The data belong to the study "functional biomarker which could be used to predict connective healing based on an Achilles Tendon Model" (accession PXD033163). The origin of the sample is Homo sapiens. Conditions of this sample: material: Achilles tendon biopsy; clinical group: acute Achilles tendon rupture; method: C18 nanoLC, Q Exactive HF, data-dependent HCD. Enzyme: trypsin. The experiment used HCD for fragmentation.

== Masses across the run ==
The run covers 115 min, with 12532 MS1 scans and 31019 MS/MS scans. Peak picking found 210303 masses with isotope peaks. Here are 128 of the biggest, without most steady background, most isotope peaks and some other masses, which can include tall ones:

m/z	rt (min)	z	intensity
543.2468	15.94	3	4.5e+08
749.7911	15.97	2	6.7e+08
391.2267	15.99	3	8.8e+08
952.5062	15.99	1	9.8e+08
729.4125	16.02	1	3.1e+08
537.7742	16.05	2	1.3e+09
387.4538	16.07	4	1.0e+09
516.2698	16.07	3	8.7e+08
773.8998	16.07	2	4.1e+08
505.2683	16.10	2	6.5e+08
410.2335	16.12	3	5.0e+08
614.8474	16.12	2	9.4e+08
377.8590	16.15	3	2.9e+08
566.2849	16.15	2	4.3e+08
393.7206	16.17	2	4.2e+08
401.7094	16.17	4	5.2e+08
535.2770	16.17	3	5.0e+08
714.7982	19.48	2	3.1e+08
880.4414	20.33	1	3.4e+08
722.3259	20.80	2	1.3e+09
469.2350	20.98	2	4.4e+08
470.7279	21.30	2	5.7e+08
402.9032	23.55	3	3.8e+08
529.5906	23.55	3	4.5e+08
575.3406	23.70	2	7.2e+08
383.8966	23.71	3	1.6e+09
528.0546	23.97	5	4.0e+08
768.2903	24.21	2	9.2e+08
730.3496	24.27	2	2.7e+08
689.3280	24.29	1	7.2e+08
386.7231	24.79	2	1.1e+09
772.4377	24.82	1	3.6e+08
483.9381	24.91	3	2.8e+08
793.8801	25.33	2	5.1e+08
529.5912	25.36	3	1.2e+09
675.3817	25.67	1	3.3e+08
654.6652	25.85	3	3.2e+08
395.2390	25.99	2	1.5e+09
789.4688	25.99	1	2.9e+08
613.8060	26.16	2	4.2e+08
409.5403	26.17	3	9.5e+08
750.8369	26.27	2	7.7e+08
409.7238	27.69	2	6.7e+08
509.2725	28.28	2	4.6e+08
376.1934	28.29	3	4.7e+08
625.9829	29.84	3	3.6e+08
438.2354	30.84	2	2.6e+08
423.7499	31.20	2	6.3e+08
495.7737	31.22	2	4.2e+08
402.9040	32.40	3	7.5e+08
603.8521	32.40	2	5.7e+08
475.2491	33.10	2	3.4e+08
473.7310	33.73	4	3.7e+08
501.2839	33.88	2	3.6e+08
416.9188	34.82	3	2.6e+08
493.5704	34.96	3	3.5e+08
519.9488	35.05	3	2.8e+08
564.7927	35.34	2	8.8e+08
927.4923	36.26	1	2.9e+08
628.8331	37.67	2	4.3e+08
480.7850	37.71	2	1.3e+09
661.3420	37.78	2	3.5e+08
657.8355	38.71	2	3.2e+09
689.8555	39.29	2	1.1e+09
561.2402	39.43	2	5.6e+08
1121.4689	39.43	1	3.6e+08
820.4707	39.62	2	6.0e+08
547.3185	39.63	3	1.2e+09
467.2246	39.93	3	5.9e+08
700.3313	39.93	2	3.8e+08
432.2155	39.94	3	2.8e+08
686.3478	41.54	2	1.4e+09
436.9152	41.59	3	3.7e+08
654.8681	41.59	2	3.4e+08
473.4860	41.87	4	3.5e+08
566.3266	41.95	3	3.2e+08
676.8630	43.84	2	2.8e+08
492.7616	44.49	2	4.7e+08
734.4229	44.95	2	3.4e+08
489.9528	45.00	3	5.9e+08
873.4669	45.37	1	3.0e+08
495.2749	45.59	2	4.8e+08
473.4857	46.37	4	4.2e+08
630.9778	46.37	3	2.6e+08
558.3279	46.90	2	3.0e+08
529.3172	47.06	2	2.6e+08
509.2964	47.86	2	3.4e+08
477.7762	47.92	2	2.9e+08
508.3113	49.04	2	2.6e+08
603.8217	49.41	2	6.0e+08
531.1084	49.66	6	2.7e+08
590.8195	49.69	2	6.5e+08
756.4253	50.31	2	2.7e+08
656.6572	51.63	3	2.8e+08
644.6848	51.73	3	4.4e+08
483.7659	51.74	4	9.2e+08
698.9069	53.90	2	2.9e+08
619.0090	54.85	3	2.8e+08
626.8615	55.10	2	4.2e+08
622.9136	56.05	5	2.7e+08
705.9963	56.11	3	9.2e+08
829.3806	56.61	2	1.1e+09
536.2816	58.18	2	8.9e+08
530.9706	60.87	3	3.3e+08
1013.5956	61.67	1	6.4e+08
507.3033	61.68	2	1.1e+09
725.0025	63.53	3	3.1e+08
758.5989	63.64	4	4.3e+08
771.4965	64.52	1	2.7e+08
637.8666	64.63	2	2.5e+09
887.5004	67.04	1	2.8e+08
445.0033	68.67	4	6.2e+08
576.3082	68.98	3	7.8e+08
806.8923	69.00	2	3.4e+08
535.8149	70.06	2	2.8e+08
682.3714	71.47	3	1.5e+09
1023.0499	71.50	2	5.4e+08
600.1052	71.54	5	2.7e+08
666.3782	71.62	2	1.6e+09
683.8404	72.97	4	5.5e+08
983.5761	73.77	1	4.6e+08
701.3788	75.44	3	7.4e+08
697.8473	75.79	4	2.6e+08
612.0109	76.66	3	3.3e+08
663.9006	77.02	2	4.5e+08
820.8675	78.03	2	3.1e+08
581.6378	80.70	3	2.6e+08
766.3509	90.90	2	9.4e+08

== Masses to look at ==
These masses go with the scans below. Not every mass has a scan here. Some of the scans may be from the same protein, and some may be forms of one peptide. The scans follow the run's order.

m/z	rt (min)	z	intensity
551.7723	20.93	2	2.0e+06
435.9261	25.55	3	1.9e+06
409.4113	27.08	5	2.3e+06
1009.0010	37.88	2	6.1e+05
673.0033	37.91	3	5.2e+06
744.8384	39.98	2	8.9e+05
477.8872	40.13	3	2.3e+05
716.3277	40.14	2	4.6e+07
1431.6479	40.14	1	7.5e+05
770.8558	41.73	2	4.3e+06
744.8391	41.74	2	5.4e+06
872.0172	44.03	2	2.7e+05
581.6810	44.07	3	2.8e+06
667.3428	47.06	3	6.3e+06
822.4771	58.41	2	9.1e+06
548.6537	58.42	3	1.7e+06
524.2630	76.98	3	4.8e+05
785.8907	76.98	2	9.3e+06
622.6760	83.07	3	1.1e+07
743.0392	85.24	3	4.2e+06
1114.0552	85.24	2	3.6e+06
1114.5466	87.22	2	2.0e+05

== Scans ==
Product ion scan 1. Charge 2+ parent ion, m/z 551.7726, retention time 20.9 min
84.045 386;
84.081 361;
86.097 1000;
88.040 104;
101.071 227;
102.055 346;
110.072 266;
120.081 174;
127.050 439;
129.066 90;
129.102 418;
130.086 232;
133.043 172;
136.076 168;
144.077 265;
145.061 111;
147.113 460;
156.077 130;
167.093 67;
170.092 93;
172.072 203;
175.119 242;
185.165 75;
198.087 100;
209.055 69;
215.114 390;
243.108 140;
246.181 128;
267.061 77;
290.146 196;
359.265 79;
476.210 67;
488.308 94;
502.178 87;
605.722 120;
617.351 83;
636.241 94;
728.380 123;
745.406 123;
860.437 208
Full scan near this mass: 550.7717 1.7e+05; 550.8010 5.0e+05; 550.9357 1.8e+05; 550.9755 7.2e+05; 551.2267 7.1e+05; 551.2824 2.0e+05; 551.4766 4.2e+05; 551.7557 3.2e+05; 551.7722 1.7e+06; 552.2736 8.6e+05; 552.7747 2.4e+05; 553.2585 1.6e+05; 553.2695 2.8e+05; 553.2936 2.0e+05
Peak identities:
86.097,immonium L/I
147.113,y1
129.102,y1-18
215.114,a2
84.045,immonium E-18
84.081,immonium K-17
102.055,immonium E
144.077,a1
130.086,y1-17
101.071,immonium Q
860.437,y7
172.072,b1
243.108,b2
246.181,y2
728.380,y6-17
745.406,y6
88.040,immonium D
488.308,y4
502.178,int. DQEE
617.351,y5
359.265,y3
Proposed peptide: [+57.0215]-NADQEELVK
Confidence in the match: 0.90

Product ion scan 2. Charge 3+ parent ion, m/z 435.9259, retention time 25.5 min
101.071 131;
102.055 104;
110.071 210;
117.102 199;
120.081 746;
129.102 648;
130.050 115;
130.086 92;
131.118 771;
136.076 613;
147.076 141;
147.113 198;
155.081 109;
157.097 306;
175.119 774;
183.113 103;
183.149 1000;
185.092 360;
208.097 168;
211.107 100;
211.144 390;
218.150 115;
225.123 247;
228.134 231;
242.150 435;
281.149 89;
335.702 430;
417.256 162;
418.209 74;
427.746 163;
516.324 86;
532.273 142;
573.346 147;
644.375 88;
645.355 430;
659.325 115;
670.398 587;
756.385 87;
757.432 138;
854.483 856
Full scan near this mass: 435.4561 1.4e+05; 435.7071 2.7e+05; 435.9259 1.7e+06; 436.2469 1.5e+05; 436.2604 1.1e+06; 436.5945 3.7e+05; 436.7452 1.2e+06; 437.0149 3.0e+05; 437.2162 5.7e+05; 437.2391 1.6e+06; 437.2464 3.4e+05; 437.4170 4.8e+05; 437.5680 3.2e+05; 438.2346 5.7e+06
Peak identities:
854.483,y9
175.119,y1
670.398,y7
242.150,b2
335.702,y7(2+)
225.123,b2-17
427.746,y9(2+)
417.256,y4
573.346,y6
757.432,y8
101.071,immonium Q
516.324,y5
Proposed peptide: LQPLPSPGVGGKR
Confidence in the match: 0.99

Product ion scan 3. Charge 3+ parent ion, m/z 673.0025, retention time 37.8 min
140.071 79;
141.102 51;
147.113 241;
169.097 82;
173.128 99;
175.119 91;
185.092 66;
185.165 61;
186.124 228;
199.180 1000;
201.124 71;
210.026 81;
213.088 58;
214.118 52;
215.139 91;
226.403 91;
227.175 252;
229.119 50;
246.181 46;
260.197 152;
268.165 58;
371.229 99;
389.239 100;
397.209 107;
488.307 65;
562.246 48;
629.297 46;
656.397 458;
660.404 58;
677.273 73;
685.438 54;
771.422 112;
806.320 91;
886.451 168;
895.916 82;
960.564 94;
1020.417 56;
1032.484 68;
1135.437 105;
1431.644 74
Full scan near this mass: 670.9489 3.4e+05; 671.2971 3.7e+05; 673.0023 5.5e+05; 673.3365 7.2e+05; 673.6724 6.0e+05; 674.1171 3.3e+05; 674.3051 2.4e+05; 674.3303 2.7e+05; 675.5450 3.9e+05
Peak identities:
199.180,a2
656.397,y6
227.175,b2
147.113,y1
186.124,int. GK
886.451,y8
260.197,y2
771.422,y7
397.209,int. PAVE
389.239,y3
371.229,y3-18
173.128,int. IS-28
895.916,y17(2+)
169.097,int. PA
1431.644,y13
201.124,int. IS
1032.484,b10
185.092,int. DP-28
488.307,y4
268.165,int. PAV
213.088,int. DP
141.102,int. PA-28
229.119,int. EV
Proposed peptide: LISSGKSDDEVDDPAVELK
Confidence in the match: 0.99

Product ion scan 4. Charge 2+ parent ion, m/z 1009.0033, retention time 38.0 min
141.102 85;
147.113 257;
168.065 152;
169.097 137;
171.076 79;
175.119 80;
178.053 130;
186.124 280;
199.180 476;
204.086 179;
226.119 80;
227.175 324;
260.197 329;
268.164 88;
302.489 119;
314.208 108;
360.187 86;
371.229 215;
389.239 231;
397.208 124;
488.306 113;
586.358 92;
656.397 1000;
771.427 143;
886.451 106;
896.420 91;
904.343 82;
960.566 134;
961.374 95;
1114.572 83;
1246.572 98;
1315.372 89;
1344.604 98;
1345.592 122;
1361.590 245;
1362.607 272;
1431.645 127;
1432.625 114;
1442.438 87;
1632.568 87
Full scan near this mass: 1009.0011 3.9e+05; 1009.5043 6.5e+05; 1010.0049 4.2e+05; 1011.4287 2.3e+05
The same neutral mass as scan 3, at another charge and at about the same time. Recurring here: that scan's y1, y2, y3, y4, y6, y7, y8 and y13.
Peak identities:
656.397,y6
199.180,a2
260.197,y2
227.175,b2
186.124,int. GK
147.113,y1
1361.590,b13
389.239,y3
371.229,y3-18
771.427,y7
169.097,int. PA
1431.645,y13
397.208,int. PAVE
488.306,y4
314.208,b3
886.451,y8
1344.604,y12
1246.572,b12
586.358,b6
268.164,int. PAV
360.187,int. SSGK
141.102,int. PA-28
1114.572,y10
Proposed peptide: LISSGKSDDEVDDPAVELK
Confidence in the match: 0.99

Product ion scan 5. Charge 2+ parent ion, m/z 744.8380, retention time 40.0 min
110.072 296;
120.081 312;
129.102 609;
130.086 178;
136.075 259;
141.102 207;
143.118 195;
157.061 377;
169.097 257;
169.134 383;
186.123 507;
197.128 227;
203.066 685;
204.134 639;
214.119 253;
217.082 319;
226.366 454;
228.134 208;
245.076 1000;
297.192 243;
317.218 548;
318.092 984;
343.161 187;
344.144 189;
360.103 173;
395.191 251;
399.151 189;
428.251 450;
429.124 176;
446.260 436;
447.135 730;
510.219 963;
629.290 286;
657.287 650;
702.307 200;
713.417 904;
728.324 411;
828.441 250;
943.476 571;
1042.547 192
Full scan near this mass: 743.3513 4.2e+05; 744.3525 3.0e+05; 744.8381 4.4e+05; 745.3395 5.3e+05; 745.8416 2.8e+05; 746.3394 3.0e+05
Peak identities: -
Proposed peptide: no confident match

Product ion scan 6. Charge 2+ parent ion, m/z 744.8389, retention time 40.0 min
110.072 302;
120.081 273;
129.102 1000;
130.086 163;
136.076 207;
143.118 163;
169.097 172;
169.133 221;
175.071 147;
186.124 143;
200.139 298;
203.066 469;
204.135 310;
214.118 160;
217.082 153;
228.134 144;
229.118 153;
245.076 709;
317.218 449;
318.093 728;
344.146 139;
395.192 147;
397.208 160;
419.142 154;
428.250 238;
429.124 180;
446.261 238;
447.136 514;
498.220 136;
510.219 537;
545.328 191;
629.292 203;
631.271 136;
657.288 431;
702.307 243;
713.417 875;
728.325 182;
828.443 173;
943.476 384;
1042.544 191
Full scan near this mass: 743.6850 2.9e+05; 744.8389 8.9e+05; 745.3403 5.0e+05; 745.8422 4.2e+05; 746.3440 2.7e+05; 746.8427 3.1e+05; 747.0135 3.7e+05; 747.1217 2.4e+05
Peak identities: -
Proposed peptide: no reliable match

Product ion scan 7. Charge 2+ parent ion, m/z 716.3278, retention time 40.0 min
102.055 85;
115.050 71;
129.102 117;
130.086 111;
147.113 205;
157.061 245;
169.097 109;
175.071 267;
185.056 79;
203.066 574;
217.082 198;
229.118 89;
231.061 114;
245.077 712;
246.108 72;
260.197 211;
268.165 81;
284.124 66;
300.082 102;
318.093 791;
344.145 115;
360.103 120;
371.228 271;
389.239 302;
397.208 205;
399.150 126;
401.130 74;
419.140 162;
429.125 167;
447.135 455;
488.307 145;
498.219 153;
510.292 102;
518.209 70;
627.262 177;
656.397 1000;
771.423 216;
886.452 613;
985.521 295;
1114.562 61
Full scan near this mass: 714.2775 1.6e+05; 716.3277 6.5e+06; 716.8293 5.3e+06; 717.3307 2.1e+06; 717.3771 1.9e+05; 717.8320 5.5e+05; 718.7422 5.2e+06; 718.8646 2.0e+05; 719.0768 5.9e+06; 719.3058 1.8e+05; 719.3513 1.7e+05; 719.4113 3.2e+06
Relative to scan 3, this peptide measures about 585.34 Da lighter. The peaks in common include that scan's y1, y2, y3, y4, y6, y7 and y8. Moved by the same mass: scan 3's b10 to 447.135 (b4 here).
Peak identities:
656.397,y6
318.093,b3
245.077,int. DE
886.452,y8
203.066,b2
447.135,b4
389.239,y3
985.521,y9
371.228,y3-18
175.071,a2
771.423,y7
260.197,y2
147.113,y1
397.208,int. PAVE
217.082,int. DE-28
429.125,b4-18
419.140,a4
488.307,y4
399.150,int. DDPA
360.103,int. DDE
129.102,y1-18
344.145,int. DEV
231.061,int. DD
130.086,y1-17
169.097,int. PA
510.292,int. PAVEL
300.082,b3-18
229.118,int. EV
102.055,immonium E
268.165,int. PAV
185.056,b2-18
284.124,int. DPA
1114.562,y10
Proposed peptide: SDDEVDDPAVELK
Confidence in the match: 0.99

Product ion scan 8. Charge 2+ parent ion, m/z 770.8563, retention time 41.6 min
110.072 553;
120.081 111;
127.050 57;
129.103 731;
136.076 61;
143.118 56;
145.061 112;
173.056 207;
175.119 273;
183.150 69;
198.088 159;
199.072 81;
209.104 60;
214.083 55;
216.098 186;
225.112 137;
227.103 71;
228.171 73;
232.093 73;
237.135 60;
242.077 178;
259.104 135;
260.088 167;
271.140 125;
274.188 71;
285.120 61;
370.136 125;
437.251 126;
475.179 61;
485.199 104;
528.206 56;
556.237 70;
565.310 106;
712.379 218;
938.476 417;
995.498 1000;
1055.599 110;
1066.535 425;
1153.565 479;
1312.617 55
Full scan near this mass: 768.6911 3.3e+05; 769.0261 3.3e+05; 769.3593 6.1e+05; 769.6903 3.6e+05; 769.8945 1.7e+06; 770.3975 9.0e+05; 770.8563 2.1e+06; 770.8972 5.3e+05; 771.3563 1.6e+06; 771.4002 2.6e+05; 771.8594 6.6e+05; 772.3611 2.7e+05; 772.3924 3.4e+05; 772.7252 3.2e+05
Peak identities:
995.498,y8
1153.565,y10
1066.535,y9
938.476,y7
175.119,y1
712.379,y5
173.056,b2
216.098,int. SQ
242.077,b3-18
260.088,b3
198.088,int. SQ-18
437.251,y3
370.136,b4-18
145.061,a2
120.081,immonium F
565.310,y4
232.093,a3
274.188,y2
227.103,int. PE
136.076,immonium Y
475.179,b5
528.206,b6-18
Proposed peptide: DGSQSAGPEFQYVR
Confidence in the match: 0.99

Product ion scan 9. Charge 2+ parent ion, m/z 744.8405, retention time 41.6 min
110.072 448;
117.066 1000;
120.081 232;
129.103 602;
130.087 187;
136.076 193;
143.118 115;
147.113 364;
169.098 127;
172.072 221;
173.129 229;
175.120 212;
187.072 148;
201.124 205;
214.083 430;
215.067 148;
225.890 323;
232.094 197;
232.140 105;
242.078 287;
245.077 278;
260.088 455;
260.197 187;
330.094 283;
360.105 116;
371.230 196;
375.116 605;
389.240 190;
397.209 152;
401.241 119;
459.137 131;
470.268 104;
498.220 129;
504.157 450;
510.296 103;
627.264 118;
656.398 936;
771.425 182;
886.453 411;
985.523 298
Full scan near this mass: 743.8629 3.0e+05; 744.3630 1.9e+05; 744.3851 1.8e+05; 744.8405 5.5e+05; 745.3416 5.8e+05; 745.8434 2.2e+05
Relative to scan 7, the neutral mass is about 57.03 Da heavier. Recurring here: scan 7's y1, y2, y3, y6, y7, y8 and y9. Shifted by that mass: scan 7's b2 to 260.088, b3 to 375.116, b4 to 504.157.
Peak identities:
117.066,a1
656.398,y6
375.116,b3
129.103,y1-18
260.088,b2
504.157,b4
886.453,y8
147.113,y1
985.523,y9
242.078,b2-18
245.077,int. DE
232.094,a2
371.230,y3-18
389.240,y3
130.087,y1-17
260.197,y2
771.425,y7
397.209,int. PAVE
169.098,int. PA
360.105,int. DDE
510.296,int. PAVEL
Proposed peptide: [+57.0215]-SDDEVDDPAVELK
Confidence in the match: 0.75

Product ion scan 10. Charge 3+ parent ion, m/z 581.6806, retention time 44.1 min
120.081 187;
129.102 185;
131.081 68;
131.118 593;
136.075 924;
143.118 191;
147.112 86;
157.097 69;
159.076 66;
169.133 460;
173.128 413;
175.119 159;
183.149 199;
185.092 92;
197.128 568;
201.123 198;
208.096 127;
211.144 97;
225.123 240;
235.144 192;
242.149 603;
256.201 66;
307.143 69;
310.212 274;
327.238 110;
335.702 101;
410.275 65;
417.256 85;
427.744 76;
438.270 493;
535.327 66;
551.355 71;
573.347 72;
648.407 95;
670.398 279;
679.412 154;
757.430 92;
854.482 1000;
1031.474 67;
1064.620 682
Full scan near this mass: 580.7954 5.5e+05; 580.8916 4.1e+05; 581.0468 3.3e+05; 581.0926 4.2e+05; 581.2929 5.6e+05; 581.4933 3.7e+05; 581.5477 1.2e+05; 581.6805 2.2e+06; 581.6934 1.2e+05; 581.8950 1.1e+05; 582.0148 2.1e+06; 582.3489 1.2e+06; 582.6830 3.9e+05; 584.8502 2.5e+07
Relative to scan 2, this peptide measures about 437.26 Da heavier. Recurring here: scan 2's y1, y4, y6, y7, y7(2+), y8, y9 and y9(2+).
Peak identities:
854.482,y9
1064.620,y11
242.149,b2
197.128,int. PV
438.270,b4
169.133,int. PV-28
670.398,y7
310.212,int. PVL
225.123,b2-17
183.149,int. PL-28
129.102,int. GV-28
175.119,y1
679.412,b6
335.702,y7(2+)
211.144,int. PL
648.407,int. PVLQPL
185.092,int. PS
757.430,y8
417.256,y4
427.744,y9(2+)
573.347,y6
551.355,b5
157.097,int. GV
410.275,a4
Proposed peptide: LQPVLQPLPSPGVGGKR
Confidence in the match: 0.99

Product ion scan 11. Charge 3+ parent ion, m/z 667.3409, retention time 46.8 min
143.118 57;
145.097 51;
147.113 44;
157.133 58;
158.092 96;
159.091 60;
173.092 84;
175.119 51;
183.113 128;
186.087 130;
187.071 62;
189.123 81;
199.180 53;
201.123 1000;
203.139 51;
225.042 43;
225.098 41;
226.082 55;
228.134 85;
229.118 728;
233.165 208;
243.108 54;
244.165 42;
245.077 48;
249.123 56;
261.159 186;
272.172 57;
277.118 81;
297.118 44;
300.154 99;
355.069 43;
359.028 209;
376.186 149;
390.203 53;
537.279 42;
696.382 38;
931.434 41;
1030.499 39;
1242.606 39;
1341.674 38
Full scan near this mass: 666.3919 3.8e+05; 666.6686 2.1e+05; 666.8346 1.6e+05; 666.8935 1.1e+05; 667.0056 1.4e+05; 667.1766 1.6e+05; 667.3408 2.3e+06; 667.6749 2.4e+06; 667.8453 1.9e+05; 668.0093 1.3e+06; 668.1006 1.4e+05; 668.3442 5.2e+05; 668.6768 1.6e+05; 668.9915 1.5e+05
Peak identities:
201.123,a2
229.118,b2
233.165,int. FL-28
261.159,int. FL
376.186,b3
186.087,int. NA
158.092,int. NA-28
228.134,int. LN
277.118,int. EF
189.123,y2
249.123,int. EF-28
243.108,int. QN
390.203,int. EFL
245.077,int. DE
225.098,int. HS
1341.674,b12
Proposed peptide: VEFLLNAHSSKDEVQNAV
Confidence in the match: 0.60

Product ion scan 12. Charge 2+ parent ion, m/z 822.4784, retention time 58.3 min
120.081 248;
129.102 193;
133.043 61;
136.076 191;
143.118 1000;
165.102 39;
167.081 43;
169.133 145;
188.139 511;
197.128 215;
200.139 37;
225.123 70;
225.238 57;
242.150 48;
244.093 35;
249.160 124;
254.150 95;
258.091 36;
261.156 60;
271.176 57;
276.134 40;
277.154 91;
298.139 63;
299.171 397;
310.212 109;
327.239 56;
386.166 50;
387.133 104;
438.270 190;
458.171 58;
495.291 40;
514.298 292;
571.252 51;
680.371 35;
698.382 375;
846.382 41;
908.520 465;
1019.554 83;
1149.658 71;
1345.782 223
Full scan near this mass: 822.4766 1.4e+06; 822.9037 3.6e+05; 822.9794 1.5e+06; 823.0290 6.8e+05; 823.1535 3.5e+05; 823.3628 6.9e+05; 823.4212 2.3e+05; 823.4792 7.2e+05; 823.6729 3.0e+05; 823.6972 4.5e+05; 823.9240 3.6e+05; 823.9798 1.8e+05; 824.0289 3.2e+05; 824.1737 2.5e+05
Peak identities:
143.118,a1
908.520,y10
299.171,b2
698.382,y8
514.298,y6
1345.782,y14
197.128,int. PV
129.102,y1-18
438.270,int. QPVL
169.133,int. PV-28
310.212,int. PVL
254.150,int. PGV
1019.554,y11-17
1149.658,y12
261.156,y3
271.176,a2
242.150,int. LQ
495.291,b4
680.371,y8-18
Proposed peptide: [+57.0215]-LQPVLQPLPSPGVGGK
Confidence in the match: 0.40

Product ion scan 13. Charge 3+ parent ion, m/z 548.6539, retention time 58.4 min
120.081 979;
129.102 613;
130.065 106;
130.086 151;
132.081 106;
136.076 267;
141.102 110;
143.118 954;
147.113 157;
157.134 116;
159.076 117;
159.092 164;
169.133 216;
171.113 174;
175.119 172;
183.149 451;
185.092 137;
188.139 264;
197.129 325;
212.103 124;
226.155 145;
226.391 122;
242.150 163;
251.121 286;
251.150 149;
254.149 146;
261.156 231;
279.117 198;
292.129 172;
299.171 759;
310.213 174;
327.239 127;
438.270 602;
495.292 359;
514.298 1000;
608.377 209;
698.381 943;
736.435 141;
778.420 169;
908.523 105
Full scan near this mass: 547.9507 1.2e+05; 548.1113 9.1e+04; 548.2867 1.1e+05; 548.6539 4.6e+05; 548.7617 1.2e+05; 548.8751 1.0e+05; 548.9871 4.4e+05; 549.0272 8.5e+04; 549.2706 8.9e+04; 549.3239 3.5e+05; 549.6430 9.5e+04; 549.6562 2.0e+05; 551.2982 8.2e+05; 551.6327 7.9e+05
Peak identities:
514.298,y6
143.118,a1
698.381,y8
299.171,b2
129.102,y1-18
438.270,int. QPVL
495.292,b4
197.129,int. PV
261.156,y3
169.133,int. PV-28
608.377,b5
310.213,int. PVL
171.113,b1
242.150,int. LQ
147.113,y1
130.086,y1-17
254.149,int. PGV
736.435,b6
185.092,int. PS
908.523,y10
Proposed peptide: [+57.0215]-LQPVLQPLPSPGVGGK
Confidence in the match: 0.90

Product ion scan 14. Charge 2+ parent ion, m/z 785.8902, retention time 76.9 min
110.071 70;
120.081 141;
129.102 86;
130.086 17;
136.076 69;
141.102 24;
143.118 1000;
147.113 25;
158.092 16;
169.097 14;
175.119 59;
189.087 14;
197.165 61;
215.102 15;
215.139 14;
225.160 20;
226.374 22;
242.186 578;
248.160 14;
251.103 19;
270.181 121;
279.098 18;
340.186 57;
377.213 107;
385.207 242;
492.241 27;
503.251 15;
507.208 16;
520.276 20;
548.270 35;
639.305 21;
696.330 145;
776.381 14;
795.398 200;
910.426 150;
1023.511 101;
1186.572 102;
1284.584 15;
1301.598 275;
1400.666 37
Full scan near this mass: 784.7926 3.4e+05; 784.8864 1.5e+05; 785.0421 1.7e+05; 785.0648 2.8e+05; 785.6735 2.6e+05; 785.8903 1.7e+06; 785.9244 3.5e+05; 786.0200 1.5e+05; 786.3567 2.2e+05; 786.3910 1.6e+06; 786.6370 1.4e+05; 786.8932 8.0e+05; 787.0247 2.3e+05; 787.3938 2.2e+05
Peak identities:
143.118,a1
242.186,a2
1301.598,y11
385.207,b3
795.398,y7
910.426,y8
696.330,y6
120.081,immonium F
270.181,b2
377.213,y3
1186.572,y10
1023.511,y9
136.076,immonium Y
175.119,y1
1400.666,y12
548.270,b4
492.241,y4
639.305,y5
520.276,a4
251.103,int. DY-28
279.098,int. DY
507.208,int. DYLD
158.092,y1-17
503.251,y9-18(2+)
215.102,int. VD
776.381,b6
Proposed peptide: [+57.0215]-LVDYLDVGFDTTR
Confidence in the match: 0.85

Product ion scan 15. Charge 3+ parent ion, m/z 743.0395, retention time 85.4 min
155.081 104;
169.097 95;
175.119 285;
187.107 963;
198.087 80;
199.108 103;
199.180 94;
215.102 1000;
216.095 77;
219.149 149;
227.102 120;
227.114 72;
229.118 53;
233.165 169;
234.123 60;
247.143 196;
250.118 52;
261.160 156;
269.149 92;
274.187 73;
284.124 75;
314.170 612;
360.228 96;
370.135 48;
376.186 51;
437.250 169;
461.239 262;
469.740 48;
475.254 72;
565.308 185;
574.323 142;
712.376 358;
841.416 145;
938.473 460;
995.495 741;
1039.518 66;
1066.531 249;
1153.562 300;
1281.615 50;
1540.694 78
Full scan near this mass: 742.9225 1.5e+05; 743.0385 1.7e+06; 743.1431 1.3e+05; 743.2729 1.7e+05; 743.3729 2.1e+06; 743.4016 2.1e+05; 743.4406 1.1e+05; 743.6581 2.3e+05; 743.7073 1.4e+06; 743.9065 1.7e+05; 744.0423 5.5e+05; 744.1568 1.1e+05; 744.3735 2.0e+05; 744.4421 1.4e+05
Compared with scan 8, this peptide measures about 686.40 Da heavier. Shared peaks include scan 8's y2, y3, y4, y5, y7, y8, y9 and y10.
Peak identities:
215.102,b2
187.107,a2
995.495,y8
314.170,b3
938.473,y7
712.376,y5
1153.562,y10
175.119,y1
461.239,b4
1066.531,y9
247.143,int. VF
565.308,y4
437.250,y3
233.165,int. FL-28
261.160,int. FL
219.149,int. VF-28
841.416,y6
574.323,b5
227.102,int. PE
155.081,int. GP
199.108,int. PE-28
360.228,int. VFL
198.087,int. SQ-18
1540.694,y14
216.095,int. SQ
284.124,int. GPE
274.187,y2
229.118,int. ID
1281.615,y11
469.740,y7(2+)
Proposed peptide: DVVFLIDGSQSAGPEFQYVR
Confidence in the match: 0.99

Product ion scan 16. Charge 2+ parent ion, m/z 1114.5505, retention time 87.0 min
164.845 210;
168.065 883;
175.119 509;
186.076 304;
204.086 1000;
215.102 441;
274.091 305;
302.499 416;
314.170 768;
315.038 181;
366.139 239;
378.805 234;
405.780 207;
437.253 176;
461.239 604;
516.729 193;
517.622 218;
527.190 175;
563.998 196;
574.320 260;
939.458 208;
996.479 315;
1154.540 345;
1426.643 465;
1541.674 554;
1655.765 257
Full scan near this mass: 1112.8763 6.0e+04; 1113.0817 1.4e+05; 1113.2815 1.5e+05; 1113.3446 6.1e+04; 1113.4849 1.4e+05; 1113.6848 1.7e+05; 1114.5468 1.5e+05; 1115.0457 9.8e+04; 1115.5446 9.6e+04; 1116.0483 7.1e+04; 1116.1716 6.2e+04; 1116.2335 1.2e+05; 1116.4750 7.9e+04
Relative to scan 15, the neutral mass is about 0.99 Da heavier. Recurring here: that scan's b2, b3, b4, b5, y1 and y3. Moved by the same mass: scan 15's y7 to 939.458, y8 to 996.479, y10 to 1154.540, y14 to 1541.674.
Peak identities:
314.170,b3
461.239,b4
1541.674,y14
175.119,y1
1426.643,y13
215.102,b2
1154.540,y10
996.479,y8
574.320,b5
939.458,y7
437.253,y3
Proposed peptide: DVVFLIDGSQSAGPEFQ[+0.9840]YVR
Confidence in the match: 0.95

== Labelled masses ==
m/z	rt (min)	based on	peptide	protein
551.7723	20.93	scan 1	[+57.0215]-NADQEELVK	COL6A3
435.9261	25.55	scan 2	LQPLPSPGVGGKR	COL6A3
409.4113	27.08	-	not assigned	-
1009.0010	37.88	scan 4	LISSGKSDDEVDDPAVELK	COL6A3
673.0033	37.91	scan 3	LISSGKSDDEVDDPAVELK	COL6A3
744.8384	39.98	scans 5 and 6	not assigned	-
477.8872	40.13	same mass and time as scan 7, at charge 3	SDDEVDDPAVELK	COL6A3
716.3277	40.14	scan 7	SDDEVDDPAVELK	COL6A3
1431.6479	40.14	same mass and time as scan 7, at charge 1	SDDEVDDPAVELK	COL6A3
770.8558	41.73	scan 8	DGSQSAGPEFQYVR	COL6A3
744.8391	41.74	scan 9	[+57.0215]-SDDEVDDPAVELK (uncertain)	COL6A3, if the peptide is right
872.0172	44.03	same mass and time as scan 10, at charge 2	LQPVLQPLPSPGVGGKR	COL6A3
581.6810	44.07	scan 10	LQPVLQPLPSPGVGGKR	COL6A3
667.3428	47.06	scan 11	VEFLLNAHSSKDEVQNAV (uncertain)	COL6A3, if the peptide is right
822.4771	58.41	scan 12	[+57.0215]-LQPVLQPLPSPGVGGK (only a guess)	COL6A3, if the peptide is right
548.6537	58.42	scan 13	[+57.0215]-LQPVLQPLPSPGVGGK	COL6A3
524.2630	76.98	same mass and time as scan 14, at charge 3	[+57.0215]-LVDYLDVGFDTTR	COL6A3
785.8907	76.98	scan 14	[+57.0215]-LVDYLDVGFDTTR	COL6A3
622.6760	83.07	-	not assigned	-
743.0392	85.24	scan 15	DVVFLIDGSQSAGPEFQYVR	COL6A3
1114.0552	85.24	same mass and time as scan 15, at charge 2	DVVFLIDGSQSAGPEFQYVR	COL6A3
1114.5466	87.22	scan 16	DVVFLIDGSQSAGPEFQ[+0.9840]YVR	COL6A3

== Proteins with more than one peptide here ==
- Scans 1, 2, 3, 4, 7, 8, 10, 13, 14, 15 and 16: 9 peptides of Collagen alpha-3(VI) chain (COL6A3, P12111). These scans cover residues 1216-1252, 1258-1270, 1342-1360 and 1372-1380 of its 3177 residues. Scans 9, 11 and 12 may belong here too.